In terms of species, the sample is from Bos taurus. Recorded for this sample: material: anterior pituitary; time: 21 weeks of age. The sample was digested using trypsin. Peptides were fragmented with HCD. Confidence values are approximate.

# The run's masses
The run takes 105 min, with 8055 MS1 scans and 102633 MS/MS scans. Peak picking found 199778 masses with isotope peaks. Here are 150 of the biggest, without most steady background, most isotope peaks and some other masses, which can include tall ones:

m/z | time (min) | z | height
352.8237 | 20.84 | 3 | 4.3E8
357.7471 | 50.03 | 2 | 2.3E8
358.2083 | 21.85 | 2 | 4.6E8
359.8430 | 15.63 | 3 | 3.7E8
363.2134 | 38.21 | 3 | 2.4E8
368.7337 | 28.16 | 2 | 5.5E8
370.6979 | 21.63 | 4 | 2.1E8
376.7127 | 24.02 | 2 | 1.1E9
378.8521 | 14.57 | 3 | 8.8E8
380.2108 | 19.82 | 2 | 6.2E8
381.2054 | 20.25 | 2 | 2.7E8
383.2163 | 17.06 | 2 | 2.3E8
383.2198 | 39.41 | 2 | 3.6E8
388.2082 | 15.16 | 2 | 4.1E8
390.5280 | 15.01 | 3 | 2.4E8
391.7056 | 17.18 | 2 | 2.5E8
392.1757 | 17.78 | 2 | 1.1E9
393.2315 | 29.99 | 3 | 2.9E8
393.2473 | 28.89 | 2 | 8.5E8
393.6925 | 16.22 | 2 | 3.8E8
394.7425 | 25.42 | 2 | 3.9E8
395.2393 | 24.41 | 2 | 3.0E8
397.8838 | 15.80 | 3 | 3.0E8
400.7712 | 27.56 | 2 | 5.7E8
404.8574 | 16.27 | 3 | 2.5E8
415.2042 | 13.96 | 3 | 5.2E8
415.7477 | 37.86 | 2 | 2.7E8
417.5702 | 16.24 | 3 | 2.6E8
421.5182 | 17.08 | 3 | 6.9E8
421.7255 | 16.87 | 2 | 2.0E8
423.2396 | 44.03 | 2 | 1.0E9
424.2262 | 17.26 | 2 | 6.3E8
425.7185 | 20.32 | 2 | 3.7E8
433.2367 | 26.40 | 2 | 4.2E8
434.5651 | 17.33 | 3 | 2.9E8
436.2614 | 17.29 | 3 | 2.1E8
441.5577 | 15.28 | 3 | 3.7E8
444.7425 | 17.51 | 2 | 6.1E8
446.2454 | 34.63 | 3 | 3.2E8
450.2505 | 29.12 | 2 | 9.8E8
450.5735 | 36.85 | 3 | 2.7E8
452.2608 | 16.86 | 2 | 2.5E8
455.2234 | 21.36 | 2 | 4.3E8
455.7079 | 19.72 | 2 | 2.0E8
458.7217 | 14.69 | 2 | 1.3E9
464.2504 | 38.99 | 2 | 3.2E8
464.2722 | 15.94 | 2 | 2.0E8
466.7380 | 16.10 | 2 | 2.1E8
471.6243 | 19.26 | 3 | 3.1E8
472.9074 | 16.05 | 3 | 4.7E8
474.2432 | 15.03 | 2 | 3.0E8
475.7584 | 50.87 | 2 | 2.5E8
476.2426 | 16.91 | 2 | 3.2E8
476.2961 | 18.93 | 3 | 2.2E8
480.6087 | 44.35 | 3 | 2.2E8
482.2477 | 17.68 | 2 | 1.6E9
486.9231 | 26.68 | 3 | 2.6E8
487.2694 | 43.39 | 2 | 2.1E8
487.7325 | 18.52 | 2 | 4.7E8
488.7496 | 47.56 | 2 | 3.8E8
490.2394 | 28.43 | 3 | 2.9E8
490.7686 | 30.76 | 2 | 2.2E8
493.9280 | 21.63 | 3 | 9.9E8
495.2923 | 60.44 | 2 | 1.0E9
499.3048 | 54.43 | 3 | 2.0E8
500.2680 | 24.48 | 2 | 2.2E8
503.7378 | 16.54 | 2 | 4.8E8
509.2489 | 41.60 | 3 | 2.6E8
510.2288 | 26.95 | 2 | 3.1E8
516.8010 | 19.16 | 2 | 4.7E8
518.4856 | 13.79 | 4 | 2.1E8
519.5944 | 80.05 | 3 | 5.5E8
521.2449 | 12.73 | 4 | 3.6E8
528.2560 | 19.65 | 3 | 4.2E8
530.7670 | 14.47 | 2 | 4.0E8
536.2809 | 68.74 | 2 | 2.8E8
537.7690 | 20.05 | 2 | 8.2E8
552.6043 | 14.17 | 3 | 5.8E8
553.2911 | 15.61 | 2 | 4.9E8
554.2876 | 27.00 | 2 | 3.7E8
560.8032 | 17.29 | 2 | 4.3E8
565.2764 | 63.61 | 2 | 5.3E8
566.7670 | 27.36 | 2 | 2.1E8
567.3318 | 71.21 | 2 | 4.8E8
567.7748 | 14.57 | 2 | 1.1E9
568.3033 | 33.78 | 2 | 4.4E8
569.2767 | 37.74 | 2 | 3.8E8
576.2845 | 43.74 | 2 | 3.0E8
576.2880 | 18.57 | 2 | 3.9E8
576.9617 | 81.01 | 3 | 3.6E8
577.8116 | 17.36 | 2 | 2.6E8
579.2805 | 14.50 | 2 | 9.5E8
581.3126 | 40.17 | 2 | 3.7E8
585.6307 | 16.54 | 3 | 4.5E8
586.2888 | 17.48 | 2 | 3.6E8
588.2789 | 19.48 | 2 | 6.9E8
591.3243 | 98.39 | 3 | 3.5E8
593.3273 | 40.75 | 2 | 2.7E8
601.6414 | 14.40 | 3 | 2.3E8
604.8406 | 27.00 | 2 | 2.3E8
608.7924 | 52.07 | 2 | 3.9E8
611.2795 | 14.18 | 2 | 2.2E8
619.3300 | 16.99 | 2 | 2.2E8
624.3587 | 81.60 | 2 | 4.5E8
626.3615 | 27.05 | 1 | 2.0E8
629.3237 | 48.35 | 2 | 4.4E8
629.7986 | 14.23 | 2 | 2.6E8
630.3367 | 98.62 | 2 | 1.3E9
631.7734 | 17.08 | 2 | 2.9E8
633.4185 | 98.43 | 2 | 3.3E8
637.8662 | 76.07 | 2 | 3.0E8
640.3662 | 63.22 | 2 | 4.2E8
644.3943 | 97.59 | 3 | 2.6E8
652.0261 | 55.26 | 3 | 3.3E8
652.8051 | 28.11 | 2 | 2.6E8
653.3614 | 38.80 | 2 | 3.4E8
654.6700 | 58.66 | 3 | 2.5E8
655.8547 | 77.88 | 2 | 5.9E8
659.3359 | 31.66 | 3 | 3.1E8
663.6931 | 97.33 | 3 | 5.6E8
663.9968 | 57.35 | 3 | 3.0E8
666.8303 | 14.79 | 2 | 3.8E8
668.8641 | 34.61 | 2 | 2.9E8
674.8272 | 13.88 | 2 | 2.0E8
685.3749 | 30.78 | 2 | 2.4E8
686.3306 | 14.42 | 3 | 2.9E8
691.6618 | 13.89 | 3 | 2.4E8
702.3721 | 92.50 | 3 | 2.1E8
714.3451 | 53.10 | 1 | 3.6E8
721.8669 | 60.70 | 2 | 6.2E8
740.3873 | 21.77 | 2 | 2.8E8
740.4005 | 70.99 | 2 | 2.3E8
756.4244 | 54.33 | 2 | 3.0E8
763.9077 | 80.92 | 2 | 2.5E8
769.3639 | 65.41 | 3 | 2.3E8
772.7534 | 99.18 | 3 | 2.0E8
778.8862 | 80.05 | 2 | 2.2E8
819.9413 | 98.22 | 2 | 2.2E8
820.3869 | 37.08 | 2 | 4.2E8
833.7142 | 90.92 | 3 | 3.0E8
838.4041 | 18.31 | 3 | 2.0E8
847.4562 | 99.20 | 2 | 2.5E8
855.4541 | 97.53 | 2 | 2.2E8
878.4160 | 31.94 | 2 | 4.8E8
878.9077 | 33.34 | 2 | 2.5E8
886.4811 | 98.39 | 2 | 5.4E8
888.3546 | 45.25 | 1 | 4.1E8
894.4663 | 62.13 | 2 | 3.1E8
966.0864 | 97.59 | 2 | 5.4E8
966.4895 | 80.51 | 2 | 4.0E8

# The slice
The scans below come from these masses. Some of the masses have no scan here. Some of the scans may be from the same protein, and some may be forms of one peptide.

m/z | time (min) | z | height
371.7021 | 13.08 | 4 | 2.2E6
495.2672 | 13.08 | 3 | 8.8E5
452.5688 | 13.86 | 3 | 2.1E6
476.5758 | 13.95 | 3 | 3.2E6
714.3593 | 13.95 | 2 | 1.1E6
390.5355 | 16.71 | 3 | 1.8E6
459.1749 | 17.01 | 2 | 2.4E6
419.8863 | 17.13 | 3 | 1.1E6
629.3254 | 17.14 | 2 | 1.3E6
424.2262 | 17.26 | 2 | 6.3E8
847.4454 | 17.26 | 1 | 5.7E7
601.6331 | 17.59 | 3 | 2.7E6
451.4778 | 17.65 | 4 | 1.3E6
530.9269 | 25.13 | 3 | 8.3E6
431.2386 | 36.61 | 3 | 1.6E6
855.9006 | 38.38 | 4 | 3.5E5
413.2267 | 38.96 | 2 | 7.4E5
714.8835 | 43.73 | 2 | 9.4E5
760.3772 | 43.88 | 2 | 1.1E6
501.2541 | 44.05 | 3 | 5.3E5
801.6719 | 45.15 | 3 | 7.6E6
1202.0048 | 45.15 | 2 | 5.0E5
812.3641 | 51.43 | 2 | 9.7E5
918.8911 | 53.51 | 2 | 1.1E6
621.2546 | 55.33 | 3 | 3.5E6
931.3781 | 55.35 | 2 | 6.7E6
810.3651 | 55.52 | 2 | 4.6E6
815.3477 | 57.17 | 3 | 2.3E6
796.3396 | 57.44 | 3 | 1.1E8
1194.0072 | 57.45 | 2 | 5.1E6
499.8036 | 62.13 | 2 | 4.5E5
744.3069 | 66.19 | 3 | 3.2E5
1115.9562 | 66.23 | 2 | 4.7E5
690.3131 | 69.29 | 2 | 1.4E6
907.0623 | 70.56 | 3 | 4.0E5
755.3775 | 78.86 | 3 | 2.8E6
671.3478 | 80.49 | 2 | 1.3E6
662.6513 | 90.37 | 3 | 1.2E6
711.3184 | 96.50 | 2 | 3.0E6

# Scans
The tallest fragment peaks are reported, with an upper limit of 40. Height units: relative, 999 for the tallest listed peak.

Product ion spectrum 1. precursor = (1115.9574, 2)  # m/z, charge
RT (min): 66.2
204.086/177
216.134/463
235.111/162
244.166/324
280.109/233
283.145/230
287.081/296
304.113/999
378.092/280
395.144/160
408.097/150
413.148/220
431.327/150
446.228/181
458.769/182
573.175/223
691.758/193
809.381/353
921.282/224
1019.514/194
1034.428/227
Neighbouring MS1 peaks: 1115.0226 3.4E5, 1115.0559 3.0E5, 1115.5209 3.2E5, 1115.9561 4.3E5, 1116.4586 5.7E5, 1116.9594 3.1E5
Assigned peaks:
235.11  y2-H2O
283.15  a2
378.09  internal-GC[Carbamidomethyl]C[Carbamidomethyl]
395.14  y3-H2O
413.15  y3
573.18  y4
809.38  b7
921.28  y7
1019.51  b9
1034.43  y17++
Assignment: YFSKPDAPIYQC[Carbamidomethyl]MGC[Carbamidomethyl]C[Carbamidomethyl]FS, fairly high

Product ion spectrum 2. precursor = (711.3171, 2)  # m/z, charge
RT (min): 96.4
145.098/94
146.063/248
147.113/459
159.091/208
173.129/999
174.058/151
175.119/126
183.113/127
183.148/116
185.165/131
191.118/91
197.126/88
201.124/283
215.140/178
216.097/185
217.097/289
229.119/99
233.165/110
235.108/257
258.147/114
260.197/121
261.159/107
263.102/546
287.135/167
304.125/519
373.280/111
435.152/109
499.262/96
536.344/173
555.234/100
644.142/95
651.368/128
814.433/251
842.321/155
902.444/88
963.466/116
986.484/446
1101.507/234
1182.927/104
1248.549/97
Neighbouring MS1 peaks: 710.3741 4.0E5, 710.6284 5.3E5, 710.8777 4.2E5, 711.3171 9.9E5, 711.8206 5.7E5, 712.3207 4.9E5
Assigned peaks:
146.06  a1
147.11  y1
174.06  b1
260.20  y2
373.28  y3
435.15  internal-FDGD
536.34  y4
651.37  y5
814.43  y6
986.48  y8
1101.51  y9
Assignment: [Acetyl]-MFDGDYDYLIK, high

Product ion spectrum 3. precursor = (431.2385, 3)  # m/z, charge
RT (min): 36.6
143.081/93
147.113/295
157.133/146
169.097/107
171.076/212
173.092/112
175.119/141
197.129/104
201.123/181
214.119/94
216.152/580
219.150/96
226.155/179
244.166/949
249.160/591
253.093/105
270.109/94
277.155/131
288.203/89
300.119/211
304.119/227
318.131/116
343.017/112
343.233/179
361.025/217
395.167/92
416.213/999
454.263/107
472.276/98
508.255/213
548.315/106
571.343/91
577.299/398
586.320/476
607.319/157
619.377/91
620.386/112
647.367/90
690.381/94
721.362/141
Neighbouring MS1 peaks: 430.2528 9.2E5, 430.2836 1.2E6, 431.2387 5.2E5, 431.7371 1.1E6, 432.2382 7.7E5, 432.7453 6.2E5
Assigned peaks:
143.08  b2
147.11  y1
226.16  y2-H2O
244.17  y2
343.23  y3
395.17  b4
454.26  y4-H2O
472.28  y4
508.26  b5
571.34  y5
607.32  b6
721.36  b7
Assignment: AADHLVNVEVPK, high

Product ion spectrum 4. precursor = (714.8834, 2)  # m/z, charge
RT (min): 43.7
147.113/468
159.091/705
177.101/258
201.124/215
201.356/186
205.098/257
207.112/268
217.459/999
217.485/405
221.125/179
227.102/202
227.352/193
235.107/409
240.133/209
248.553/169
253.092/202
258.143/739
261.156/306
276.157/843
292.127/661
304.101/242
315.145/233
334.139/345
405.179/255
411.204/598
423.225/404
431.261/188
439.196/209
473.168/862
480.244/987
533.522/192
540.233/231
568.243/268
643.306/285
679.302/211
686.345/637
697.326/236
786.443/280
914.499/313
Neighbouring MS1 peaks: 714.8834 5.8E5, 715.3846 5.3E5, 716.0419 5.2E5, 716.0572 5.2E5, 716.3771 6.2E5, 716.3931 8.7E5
Assigned peaks:
147.11  y1
159.09  imm. W
201.12  b2
261.16  y2
431.26  y4
786.44  y9
914.50  y10
Assignment: LSWQQGGVAAAVNK, fairly high

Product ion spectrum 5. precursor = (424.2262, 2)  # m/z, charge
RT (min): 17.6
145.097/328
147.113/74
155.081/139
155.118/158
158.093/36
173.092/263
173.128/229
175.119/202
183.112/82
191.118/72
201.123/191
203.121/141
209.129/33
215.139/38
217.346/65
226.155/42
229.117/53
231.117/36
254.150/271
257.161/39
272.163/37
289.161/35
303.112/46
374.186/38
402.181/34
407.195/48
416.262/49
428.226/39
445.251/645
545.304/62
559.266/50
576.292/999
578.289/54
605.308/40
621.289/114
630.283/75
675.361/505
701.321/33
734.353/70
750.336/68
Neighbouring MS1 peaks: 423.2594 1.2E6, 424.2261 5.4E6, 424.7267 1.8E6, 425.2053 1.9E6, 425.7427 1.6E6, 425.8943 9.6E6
Assigned peaks:
145.10  a2
155.08  b2-H2O
158.09  y1-NH3
173.09  b2
173.13  internal-TV-CO
175.12  y1
183.11  internal-TV-H2O
201.12  internal-TV
203.12  internal-VM-CO
231.12  internal-VM
254.15  b3-H2O
257.16  y2-NH3
272.16  b3
303.11  internal-MGN
402.18  internal-VMGN
428.23  y4-NH3
445.25  y4
559.27  y5-NH3
576.29  y5
675.36  y6
Assignment: ATVMGNVR, high

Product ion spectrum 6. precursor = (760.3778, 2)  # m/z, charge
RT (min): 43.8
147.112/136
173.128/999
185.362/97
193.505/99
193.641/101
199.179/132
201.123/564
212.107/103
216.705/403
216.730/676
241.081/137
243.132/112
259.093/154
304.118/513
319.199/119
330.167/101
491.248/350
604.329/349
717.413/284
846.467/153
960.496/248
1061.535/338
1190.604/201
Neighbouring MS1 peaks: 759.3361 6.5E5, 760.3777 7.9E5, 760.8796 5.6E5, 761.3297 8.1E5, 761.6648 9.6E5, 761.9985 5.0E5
Assigned peaks:
147.11  y1
173.13  a2
201.12  b2
241.08  internal-EE-H2O
243.13  internal-LE
259.09  internal-EE
319.20  y3
330.17  b3
491.25  y5
604.33  y6
717.41  y7
846.47  y8
960.50  y9
1061.54  y10
1190.60  y11
Assignment: SLEETNEILGDTAK, high

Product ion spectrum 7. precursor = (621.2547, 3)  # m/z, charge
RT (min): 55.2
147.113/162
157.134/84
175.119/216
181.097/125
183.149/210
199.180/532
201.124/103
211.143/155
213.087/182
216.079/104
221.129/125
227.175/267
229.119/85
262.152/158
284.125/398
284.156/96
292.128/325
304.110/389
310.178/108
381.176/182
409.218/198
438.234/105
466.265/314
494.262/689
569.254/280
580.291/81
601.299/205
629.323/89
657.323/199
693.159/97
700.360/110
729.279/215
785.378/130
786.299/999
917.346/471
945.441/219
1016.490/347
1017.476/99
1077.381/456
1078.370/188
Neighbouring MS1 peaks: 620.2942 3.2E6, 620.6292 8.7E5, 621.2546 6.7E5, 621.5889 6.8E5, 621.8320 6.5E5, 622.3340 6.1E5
Assigned peaks:
175.12  y1
183.15  internal-PI-CO
211.14  internal-PI
213.09  b2
262.15  y2
284.13  b3
292.13  internal-YQ
381.18  b4
409.22  y3
466.27  a5
494.26  b5
569.25  y4
657.32  b6
729.28  y5
785.38  b7
786.30  y6
917.35  y7
1077.38  y8
Assignment: PDAPIYQC[Carbamidomethyl]MGC[Carbamidomethyl]C[Carbamidomethyl]FSR, high

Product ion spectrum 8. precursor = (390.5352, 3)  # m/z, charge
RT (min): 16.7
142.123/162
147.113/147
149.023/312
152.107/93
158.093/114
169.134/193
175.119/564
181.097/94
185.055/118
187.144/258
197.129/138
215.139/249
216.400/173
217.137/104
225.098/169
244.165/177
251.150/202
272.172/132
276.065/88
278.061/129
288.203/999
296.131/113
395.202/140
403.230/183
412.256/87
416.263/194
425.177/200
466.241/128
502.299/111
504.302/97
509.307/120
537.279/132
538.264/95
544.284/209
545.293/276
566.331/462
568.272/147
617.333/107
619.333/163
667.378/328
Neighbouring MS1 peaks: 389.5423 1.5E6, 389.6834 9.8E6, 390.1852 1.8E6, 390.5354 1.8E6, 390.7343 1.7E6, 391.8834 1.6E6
Assigned peaks:
158.09  y1-NH3
175.12  y1
225.10  b2
288.20  y2
296.13  b3
416.26  y3
425.18  b4
538.26  b5
Assignment: SHAELSEQIR, high
Further peaks fit a co-eluting peptide: LTGPPAPK, 2+, precursor 390.73. Ions: y1 147.11, b2 215.14, y2 244.17, y4 412.26, y5 509.31, y6 566.33, y7 667.38

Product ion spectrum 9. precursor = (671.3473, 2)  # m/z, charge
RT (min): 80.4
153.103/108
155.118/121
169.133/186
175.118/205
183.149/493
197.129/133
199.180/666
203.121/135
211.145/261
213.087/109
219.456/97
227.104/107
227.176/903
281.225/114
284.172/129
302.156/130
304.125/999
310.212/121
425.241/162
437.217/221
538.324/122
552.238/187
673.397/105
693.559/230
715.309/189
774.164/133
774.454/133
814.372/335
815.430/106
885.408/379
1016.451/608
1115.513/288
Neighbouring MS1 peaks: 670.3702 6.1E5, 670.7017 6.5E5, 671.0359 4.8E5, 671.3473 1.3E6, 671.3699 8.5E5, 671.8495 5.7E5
Assigned peaks:
175.12  y1
199.18  a2
227.18  b2
302.16  internal-VMA
437.22  y3
552.24  y4
715.31  y5
814.37  y6
885.41  y7
1016.45  y8
1115.51  y9
Assignment: ILVMAVYDFDR, high

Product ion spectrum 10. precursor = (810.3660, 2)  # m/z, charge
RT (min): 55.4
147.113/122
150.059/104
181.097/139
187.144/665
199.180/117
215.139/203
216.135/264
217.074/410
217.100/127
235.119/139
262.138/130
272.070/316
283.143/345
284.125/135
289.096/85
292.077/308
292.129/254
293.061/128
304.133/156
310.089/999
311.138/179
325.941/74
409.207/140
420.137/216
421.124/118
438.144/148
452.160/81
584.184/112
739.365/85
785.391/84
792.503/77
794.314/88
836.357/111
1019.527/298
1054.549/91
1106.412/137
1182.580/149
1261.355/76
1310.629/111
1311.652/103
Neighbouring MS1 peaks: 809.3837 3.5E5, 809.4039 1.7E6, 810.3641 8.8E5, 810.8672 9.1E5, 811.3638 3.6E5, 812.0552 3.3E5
Assigned peaks:
150.06  y1
283.14  a2
284.13  internal-PDA
292.08  y2-H2O
310.09  y2
311.14  b2
420.14  y3-H2O
421.12  y3-NH3
438.14  y3
452.16  internal-YQC[Carbamidomethyl]
584.18  y4-NH3
794.31  y6-NH3
1019.53  b9
1182.58  b10
1310.63  b11
Assignment: YFSKPDAPIYQC[Carbamidomethyl]M, fairly high

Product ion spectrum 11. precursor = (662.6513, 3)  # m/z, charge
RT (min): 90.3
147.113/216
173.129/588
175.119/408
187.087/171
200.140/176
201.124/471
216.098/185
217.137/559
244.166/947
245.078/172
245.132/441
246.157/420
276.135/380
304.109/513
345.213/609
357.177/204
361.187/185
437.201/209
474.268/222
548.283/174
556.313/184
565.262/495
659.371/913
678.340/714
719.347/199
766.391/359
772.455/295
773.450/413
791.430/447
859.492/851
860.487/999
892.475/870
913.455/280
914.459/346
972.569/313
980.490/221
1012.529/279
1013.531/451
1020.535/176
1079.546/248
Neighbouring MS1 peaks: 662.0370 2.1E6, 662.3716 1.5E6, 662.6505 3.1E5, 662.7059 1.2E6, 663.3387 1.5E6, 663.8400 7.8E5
Assigned peaks:
175.12  y1
246.16  y2
361.19  y3
474.27  y4
719.35  y6
Assignment: AWESHILTEAENMLDAR, fairly high

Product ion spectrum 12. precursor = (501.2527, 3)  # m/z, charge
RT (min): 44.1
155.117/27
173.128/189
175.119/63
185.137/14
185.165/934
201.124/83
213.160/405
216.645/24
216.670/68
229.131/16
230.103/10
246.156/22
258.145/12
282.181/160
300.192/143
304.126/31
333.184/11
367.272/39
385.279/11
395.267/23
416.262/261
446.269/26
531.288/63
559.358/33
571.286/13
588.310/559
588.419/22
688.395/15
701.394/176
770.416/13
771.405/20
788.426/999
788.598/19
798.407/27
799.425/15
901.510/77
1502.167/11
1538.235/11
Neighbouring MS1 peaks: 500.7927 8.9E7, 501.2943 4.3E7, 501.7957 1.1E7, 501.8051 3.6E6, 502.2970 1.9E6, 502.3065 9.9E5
Assigned peaks:
173.13  a2
175.12  y1
201.12  b2
901.51  b8
Assignment: LSEEKVKSEC[Carbamidomethyl]HR, fairly high
Further peaks fit a co-eluting peptide: VLSIGDGIAR, 2+, precursor 500.79. Ions: b2 213.16, y2 246.16, b3 300.19, y4 416.26, y5 531.29, y6 588.31, y7 701.39, y8 788.43

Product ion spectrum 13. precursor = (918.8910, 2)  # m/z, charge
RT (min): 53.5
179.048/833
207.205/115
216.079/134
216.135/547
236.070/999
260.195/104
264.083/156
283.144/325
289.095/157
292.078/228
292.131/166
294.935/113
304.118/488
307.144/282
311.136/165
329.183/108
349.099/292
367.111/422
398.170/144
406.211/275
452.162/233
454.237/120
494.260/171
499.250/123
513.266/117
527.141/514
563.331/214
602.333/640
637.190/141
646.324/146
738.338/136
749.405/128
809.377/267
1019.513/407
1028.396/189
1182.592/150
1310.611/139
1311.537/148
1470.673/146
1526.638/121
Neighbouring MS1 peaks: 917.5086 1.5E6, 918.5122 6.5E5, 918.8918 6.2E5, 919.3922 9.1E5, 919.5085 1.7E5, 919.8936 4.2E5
Against scan 10, this peptide measures about 217.05 Da heavier. Recurring here: scan 10's b2, b9 and b10. Shifted by that mass: that scan's y1 to 367.11 (y3 here), y2 to 527.14 (y4 here).
Assigned peaks:
179.05  y1
216.14  internal-SK
236.07  y2
264.08  internal-C[Carbamidomethyl]M-CO
283.14  a2
289.10  internal-QC[Carbamidomethyl]
292.08  internal-C[Carbamidomethyl]M
292.13  internal-YQ
311.14  b2
349.10  y3-H2O
367.11  y3
398.17  b3
452.16  internal-YQC[Carbamidomethyl]
494.26  internal-PDAPI
527.14  y4
738.34  b6
809.38  b7
1019.51  b9
1028.40  y8
1182.59  b10
1311.54  y11
1470.67  b12
1526.64  y13
Assignment: YFSKPDAPIYQC[Carbamidomethyl]MGC[Carbamidomethyl], high

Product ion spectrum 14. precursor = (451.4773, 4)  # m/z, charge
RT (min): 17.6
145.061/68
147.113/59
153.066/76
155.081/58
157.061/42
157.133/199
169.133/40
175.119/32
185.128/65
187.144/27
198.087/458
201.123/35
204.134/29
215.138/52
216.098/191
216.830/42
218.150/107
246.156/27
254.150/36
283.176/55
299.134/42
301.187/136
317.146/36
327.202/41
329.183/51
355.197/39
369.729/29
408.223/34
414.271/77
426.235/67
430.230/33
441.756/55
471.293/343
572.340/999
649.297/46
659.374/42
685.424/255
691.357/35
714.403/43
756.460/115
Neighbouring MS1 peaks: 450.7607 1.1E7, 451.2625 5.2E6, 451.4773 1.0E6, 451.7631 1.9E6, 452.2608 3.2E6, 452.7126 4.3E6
Assigned peaks:
175.12  y1
246.16  y2
317.15  y5++
Assignment: SDLEDQRVVKEEEAR, low

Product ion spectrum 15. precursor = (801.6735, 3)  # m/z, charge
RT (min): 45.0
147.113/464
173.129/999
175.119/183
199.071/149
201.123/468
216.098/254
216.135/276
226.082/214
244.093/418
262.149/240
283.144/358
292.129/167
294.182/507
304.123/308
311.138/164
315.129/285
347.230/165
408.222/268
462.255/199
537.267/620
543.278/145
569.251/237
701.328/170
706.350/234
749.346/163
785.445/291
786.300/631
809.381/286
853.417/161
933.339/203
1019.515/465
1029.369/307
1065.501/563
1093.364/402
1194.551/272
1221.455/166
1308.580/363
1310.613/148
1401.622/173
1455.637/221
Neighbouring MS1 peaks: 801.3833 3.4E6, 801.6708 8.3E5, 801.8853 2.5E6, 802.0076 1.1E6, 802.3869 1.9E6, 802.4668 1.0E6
Compared with scan 1, the neutral mass is about 172.10 Da heavier. The peaks in common include scan 1's b7 and b9. Shifted by that mass: that scan's y7 to 1093.36 (y8 here).
Assigned peaks:
175.12  y1
262.15  y2
283.14  a2
311.14  b2
569.25  y4
786.30  y6
809.38  b7
933.34  y7
1019.52  b9
1029.37  y8-CH4SO
1093.36  y8
Assignment: YFSKPDAPIYQC[Carbamidomethyl]M[Oxidation]GC[Carbamidomethyl]C[Carbamidomethyl]FSR, high

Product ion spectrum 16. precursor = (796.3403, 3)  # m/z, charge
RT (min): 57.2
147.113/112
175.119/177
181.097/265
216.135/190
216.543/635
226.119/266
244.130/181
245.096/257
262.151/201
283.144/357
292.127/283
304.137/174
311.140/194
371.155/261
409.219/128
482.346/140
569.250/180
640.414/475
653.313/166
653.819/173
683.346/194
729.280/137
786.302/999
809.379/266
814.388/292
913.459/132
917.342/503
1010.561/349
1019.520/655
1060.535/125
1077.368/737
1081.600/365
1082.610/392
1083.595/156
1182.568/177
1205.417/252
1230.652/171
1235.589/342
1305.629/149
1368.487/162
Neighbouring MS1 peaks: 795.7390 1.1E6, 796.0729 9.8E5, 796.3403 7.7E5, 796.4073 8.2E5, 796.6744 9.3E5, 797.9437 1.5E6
Compared with scan 15, this peptide measures about 16.00 Da lighter. Recurring here: that scan's b2, b7, b9, y1, y2, y4 and y6. Shifted by that mass: that scan's y7 to 917.34, y8 to 1077.37.
Assigned peaks:
175.12  y1
216.14  internal-SK
262.15  y2
283.14  a2
292.13  internal-YQ
311.14  b2
409.22  y3
569.25  y4
729.28  y5
786.30  y6
809.38  b7
917.34  y7
1019.52  b9
1077.37  y8
1182.57  b10
1205.42  y9
1368.49  y10
Assignment: YFSKPDAPIYQC[Carbamidomethyl]MGC[Carbamidomethyl]C[Carbamidomethyl]FSR, high

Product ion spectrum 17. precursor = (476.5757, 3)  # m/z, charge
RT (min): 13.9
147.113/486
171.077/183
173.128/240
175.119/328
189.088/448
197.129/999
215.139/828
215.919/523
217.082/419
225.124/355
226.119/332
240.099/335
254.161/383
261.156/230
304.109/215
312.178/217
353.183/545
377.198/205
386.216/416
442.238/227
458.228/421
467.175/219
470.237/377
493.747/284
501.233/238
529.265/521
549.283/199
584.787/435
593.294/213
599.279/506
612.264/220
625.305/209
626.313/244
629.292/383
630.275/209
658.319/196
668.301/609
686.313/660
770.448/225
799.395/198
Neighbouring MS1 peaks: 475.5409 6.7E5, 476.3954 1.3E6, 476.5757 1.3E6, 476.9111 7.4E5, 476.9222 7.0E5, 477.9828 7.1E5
Assigned peaks:
147.11  y1
215.14  a2
225.12  b2-H2O
353.18  b3-H2O
458.23  y7++
493.75  y8++
529.27  y9++
584.79  y10-NH3++
593.29  y10++
Assignment: ELQAAPREEQEK, fairly high

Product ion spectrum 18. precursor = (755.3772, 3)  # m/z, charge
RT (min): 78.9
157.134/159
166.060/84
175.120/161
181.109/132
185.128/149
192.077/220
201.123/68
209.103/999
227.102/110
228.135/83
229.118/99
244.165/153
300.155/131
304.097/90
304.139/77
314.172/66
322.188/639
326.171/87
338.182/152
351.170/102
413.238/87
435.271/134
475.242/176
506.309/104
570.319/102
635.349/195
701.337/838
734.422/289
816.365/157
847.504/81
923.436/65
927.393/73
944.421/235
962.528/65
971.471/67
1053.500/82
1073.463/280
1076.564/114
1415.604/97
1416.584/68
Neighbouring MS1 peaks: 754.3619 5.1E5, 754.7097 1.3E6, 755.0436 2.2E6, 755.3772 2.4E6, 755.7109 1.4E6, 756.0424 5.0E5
Assigned peaks:
157.13  a2
185.13  b2
244.17  y2
1053.50  y9
Assignment: LAGGSPEVWAGSVGHTFGYFPK, low

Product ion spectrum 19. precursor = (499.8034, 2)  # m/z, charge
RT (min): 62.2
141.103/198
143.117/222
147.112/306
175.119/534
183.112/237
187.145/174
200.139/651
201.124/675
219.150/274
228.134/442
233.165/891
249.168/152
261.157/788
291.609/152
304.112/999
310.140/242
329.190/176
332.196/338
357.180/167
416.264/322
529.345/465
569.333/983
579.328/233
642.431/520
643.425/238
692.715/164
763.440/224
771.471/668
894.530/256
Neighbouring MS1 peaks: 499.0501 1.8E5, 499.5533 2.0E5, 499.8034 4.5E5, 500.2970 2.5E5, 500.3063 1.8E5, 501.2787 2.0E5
Assigned peaks:
175.12  y1
200.14  a2
228.13  b2
357.18  b3
416.26  y4
529.35  y5
642.43  y6
771.47  y7
Assignment: NLELLAVAR, high

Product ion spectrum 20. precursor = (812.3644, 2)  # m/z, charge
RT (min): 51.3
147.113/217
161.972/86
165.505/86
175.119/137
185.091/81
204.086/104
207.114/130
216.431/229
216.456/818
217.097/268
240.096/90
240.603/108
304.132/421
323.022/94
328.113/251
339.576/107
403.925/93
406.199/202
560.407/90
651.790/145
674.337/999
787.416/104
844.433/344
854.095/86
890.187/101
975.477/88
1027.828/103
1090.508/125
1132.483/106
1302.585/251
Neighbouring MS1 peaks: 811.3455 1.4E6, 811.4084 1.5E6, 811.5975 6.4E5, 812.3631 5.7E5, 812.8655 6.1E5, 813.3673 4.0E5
Assigned peaks:
147.11  y1
185.09  internal-SP
207.11  a2
217.10  b2-H2O
304.13  b3-H2O
328.11  internal-PDD
651.79  y12++
674.34  y6
787.42  y7
844.43  y8
975.48  y9
1090.51  y10
1302.59  y12
Assignment: FSSPDDMGLP[Oxidation]GDLEK, medium

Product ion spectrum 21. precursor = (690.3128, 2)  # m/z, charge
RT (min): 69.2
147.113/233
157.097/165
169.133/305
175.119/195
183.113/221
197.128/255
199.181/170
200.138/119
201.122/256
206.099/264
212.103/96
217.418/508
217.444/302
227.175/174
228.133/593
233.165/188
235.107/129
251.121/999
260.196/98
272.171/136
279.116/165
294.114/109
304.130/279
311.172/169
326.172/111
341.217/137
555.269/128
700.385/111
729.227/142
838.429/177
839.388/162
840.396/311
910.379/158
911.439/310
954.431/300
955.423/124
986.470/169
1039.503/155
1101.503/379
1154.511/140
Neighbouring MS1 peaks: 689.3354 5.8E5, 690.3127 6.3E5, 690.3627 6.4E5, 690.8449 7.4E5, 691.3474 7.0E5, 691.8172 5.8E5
Relative to scan 2, this peptide measures about 42.01 Da lighter. The peaks in common include that scan's y1, y2, y8 and y9.
Assigned peaks:
147.11  y1
251.12  a2
260.20  y2
279.12  b2
911.44  y7-H2O
986.47  y8
1101.50  y9
Assignment: MFDGDYDYLIK, fairly high

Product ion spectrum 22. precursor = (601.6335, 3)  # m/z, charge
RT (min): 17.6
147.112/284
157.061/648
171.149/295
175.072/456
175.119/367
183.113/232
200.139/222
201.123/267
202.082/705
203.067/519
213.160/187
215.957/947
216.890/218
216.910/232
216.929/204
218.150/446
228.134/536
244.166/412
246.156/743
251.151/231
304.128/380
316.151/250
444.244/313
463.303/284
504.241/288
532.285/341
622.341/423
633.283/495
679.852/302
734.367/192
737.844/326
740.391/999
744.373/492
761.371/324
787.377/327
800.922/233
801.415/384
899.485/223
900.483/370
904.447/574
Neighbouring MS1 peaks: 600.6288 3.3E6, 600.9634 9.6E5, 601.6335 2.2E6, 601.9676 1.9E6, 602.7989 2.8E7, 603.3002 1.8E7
Assigned peaks:
175.07  a2
175.12  y1
203.07  b2
246.16  y2
316.15  b3
504.24  y4
622.34  y10++
633.28  y5
679.85  y11++
744.37  y12++
761.37  y6
800.92  y13++
Assignment: SDLEDQRVVKEEEAR, high

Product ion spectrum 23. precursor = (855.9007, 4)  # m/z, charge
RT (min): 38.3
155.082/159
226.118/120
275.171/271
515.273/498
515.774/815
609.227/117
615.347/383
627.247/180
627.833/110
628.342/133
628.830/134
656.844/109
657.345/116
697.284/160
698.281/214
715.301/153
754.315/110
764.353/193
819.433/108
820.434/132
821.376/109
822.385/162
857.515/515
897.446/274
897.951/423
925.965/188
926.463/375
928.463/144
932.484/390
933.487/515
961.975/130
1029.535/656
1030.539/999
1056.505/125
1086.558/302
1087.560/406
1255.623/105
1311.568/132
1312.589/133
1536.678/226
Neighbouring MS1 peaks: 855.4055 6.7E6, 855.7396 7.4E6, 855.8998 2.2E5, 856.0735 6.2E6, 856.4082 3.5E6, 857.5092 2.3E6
Assigned peaks:
822.39  b6
928.46  y9
1056.51  y10
Assignment: RDWVQHEVGLEDETQEDQAVQGSSQSGHLR, low

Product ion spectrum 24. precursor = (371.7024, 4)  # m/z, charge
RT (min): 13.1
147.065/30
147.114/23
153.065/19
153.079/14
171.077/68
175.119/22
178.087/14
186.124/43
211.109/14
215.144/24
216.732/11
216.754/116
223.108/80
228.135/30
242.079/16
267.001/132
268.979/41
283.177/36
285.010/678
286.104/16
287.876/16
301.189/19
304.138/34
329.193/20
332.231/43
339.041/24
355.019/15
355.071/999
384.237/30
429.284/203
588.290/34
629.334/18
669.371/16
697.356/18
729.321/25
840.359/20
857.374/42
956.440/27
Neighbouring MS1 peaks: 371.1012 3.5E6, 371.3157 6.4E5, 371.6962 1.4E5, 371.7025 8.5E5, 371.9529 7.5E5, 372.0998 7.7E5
Assigned peaks:
147.11  y1
211.11  b2-NH3
215.14  y4++
228.14  b2
332.23  y3
384.24  b3
429.28  y4
669.37  a6
697.36  b6
956.44  b9
Assignment: VQRPSEGSDVPGKK, fairly high

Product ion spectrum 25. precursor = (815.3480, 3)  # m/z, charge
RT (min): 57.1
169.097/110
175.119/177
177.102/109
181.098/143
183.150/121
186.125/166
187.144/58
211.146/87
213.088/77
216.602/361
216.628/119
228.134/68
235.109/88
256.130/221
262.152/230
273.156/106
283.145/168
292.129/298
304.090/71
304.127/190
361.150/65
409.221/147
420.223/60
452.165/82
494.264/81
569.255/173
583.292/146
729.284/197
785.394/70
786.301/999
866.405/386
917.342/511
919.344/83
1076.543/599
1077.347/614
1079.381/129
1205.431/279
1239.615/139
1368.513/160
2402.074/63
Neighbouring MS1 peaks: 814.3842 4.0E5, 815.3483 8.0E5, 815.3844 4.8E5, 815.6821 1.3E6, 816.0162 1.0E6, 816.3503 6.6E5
Against scan 16, the neutral mass is about 57.02 Da heavier. Recurring here: that scan's y2, y3, y4, y5, y6, y7, y9 and y10. Moved by the same mass: scan 16's b7 to 866.41, b9 to 1076.54, b10 to 1239.62.
Assigned peaks:
169.10  internal-AP
175.12  y1
183.15  internal-PI-CO
211.15  internal-PI
213.09  internal-PD
235.11  internal-FS
262.15  y2
283.15  b4-H2O++
292.13  internal-YQ
409.22  y3
494.26  internal-PDAPI
569.26  y4
583.29  b4
729.28  y5
786.30  y6
866.41  b7
917.34  y7
1076.54  b9
1205.43  y9
1239.62  b10
1368.51  y10
Assignment: [Carbamidomethyl]-YFSKPDAPIYQC[Carbamidomethyl]MGC[Carbamidomethyl]C[Carbamidomethyl]FSR, low / YFSK[Carbamidomethyl]PDAPIYQC[Carbamidomethyl]MGC[Carbamidomethyl]C[Carbamidomethyl]FSR, very low
The doubt is over which residue is modified.

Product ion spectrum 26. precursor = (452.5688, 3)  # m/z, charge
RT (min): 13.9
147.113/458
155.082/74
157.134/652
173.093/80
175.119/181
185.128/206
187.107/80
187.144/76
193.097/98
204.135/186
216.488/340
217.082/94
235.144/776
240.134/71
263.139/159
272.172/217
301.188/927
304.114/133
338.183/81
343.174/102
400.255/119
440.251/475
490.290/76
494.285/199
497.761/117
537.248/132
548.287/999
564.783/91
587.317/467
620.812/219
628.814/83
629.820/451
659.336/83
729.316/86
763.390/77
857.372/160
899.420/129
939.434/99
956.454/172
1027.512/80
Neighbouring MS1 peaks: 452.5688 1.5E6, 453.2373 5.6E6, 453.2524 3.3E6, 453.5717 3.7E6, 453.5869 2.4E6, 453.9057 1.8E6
Against scan 24, the neutral mass is about 128.10 Da lighter. Shared peaks include that scan's b9 and y1. Moved by the same mass: scan 24's y3 to 204.14 (y2 here), y4 to 301.19 (y3 here).
Assigned peaks:
147.11  y1
187.11  y2-NH3
204.14  y2
301.19  y3
400.26  y4
564.78  y11++
628.81  y12++
659.34  y7
956.45  b9
Assignment: VQRPSEGSDVPGK, high

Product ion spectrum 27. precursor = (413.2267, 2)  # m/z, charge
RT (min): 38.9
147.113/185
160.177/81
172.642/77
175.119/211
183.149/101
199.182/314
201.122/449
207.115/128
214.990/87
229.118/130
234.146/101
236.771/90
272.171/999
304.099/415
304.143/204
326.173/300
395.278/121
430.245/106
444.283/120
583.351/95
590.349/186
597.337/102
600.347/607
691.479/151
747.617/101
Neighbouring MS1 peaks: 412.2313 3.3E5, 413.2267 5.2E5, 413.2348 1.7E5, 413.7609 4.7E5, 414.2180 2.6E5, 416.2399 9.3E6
Assigned peaks:
175.12  y1
201.12  a2
229.12  b2
272.17  y2
326.17  b3
597.34  y5
Assignment: DLPLDPR, low

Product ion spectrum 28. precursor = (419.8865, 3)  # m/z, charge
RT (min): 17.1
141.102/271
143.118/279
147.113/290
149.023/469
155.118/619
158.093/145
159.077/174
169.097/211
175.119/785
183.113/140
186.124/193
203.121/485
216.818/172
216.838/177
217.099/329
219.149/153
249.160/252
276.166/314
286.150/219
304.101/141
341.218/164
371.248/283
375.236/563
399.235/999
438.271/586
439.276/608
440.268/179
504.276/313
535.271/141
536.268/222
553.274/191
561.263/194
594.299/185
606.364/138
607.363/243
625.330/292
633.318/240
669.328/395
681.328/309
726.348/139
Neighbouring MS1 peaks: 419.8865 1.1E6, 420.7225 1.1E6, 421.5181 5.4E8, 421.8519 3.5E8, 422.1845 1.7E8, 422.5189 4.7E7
Assigned peaks:
158.09  y1-NH3
175.12  y1
276.17  y2
286.15  b2
375.24  y3
399.24  b3
504.28  y4
625.33  b5
633.32  y5
Assignment: RELPEEEVTR, high

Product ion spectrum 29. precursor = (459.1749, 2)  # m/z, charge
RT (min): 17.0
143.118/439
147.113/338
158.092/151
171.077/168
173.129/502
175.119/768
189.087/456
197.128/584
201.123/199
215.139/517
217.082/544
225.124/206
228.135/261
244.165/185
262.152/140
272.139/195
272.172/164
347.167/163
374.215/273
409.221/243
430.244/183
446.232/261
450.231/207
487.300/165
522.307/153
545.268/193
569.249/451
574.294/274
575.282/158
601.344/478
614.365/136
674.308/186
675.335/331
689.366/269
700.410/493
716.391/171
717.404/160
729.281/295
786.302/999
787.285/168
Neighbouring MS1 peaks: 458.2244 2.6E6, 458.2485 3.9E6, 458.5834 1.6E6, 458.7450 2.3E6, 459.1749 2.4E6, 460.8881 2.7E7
Compared with scan 7, the neutral mass is about 944.41 Da lighter. The peaks in common include scan 7's y1, y2, y3, y4, y5 and y6.
Assigned peaks:
158.09  y1-NH3
175.12  y1
262.15  y2
409.22  y3
569.25  y4
729.28  y5
786.30  y6
Assignment: MGC[Carbamidomethyl]C[Carbamidomethyl]FSR, high

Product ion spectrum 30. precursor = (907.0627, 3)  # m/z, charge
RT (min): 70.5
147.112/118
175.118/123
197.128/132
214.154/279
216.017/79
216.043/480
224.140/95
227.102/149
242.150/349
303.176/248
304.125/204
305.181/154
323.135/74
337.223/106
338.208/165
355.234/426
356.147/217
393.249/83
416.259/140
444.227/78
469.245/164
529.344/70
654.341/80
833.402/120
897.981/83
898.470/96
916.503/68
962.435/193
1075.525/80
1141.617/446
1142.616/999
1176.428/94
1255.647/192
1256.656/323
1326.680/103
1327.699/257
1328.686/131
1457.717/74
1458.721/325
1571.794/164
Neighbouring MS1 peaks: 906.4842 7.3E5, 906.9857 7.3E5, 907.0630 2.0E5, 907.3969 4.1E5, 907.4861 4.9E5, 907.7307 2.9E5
Assigned peaks:
147.11  y1
227.10  b2
305.18  y3
323.14  b3-H2O
833.40  y8
962.44  y9
1075.53  y10
1176.43  b10
Assignment: EPNPEDEDYSPEELLEDENAVSAK, fairly high
Further peaks fit a co-eluting peptide: QLIMANPQMQQLIQR, 2+, precursor 906.48. Ions: y1 175.12, b2 242.15, y2 303.18, b3 355.23, y3 416.26, y4 529.34, y7 916.50, y9 1141.62, y10 1255.65

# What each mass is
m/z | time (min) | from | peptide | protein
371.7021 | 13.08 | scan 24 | VQRPSEGSDVPGKK | MIA3
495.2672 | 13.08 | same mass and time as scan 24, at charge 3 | VQRPSEGSDVPGKK | MIA3
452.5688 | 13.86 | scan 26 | VQRPSEGSDVPGK | MIA3
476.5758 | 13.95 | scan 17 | ELQAAPREEQEK | SYT5
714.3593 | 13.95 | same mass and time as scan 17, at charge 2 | ELQAAPREEQEK | SYT5
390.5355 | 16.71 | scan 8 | SHAELSEQIR | MIA3
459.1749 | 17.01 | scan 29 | MGC[Carbamidomethyl]C[Carbamidomethyl]FSR | CGA
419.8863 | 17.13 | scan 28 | RELPEEEVTR | MIA3
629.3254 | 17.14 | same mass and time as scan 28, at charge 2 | RELPEEEVTR | MIA3
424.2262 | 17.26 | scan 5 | ATVMGNVR | CGA
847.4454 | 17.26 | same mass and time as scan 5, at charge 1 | ATVMGNVR | CGA
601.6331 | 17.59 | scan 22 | SDLEDQRVVKEEEAR | RAB27A
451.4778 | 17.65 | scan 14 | SDLEDQRVVKEEEAR (uncertain) | RAB27A, if the peptide is right
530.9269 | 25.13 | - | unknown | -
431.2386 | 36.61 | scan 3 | AADHLVNVEVPK | MIA3
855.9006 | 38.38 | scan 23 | RDWVQHEVGLEDETQEDQAVQGSSQSGHLR (uncertain) | MIA3, if the peptide is right
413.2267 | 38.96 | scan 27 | DLPLDPR (only a guess) | MIA3, if the peptide is right
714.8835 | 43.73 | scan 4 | LSWQQGGVAAAVNK | MIA3
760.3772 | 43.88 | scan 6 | SLEETNEILGDTAK | MIA3
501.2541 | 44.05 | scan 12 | LSEEKVKSEC[Carbamidomethyl]HR | MIA3
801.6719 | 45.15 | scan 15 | YFSKPDAPIYQC[Carbamidomethyl]M[Oxidation]GC[Carbamidomethyl]C[Carbamidomethyl]FSR | CGA
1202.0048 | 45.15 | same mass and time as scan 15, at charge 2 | YFSKPDAPIYQC[Carbamidomethyl]M[Oxidation]GC[Carbamidomethyl]C[Carbamidomethyl]FSR | CGA
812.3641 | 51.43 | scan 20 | FSSPDDMGLP[Oxidation]GDLEK (uncertain) | MIA3, if the peptide is right
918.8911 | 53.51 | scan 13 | YFSKPDAPIYQC[Carbamidomethyl]MGC[Carbamidomethyl] | CGA
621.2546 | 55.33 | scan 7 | PDAPIYQC[Carbamidomethyl]MGC[Carbamidomethyl]C[Carbamidomethyl]FSR | CGA
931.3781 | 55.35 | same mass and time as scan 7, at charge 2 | PDAPIYQC[Carbamidomethyl]MGC[Carbamidomethyl]C[Carbamidomethyl]FSR | CGA
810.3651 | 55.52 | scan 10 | YFSKPDAPIYQC[Carbamidomethyl]M | CGA
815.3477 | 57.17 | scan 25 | [Carbamidomethyl]-YFSKPDAPIYQC[Carbamidomethyl]MGC[Carbamidomethyl]C[Carbamidomethyl]FSR (uncertain) | CGA, if the peptide is right
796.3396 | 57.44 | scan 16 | YFSKPDAPIYQC[Carbamidomethyl]MGC[Carbamidomethyl]C[Carbamidomethyl]FSR | CGA
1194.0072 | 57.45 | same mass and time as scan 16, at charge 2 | YFSKPDAPIYQC[Carbamidomethyl]MGC[Carbamidomethyl]C[Carbamidomethyl]FSR | CGA
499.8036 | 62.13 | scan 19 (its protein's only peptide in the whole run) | NLELLAVAR | MRPL18 (rests on one peptide)
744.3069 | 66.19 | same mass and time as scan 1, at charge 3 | YFSKPDAPIYQC[Carbamidomethyl]MGC[Carbamidomethyl]C[Carbamidomethyl]FS | CGA
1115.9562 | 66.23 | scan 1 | YFSKPDAPIYQC[Carbamidomethyl]MGC[Carbamidomethyl]C[Carbamidomethyl]FS | CGA
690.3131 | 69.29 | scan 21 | MFDGDYDYLIK | RAB27A
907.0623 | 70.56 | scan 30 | EPNPEDEDYSPEELLEDENAVSAK | MIA3
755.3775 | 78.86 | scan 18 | LAGGSPEVWAGSVGHTFGYFPK (uncertain) | MIA3, if the peptide is right
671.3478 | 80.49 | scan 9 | ILVMAVYDFDR | SYT5
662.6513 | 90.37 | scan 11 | AWESHILTEAENMLDAR | MIA3
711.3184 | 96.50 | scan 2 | [Acetyl]-MFDGDYDYLIK | RAB27A

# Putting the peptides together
- Scans 1, 5, 7, 10, 13, 15, 16 and 29: 7 peptides of Glycoprotein hormones alpha chain (CGA, P01217). These scans cover residues 45-63 and 96-103 of its 120 residues. Scan 25 may belong here too.
- Scans 2, 21 and 22: 2 peptides of small monomeric GTPase (RAB27A, A6QLB1). These scans cover residues 1-11 and 135-149 of its 221 residues. Scan 14 may belong here too.
- Scans 3, 4, 6, 8, 11, 12, 24, 26, 28 and 30: 10 peptides of Transport and Golgi organization protein 1 homolog (MIA3, Q0VC16). These scans cover residues 434-445, 654-667, 673-682, 712-735, 818-831, 978-994, 1268-1281, 1334-1345 and 1370-1379 of its 1905 residues. Scans 18, 20, 23 and 27 may belong here too.
- Scans 9 and 17: 2 peptides of Synaptotagmin-5 (SYT5, A4IFJ2). These scans cover residues 190-200 and 228-239 of its 386 residues.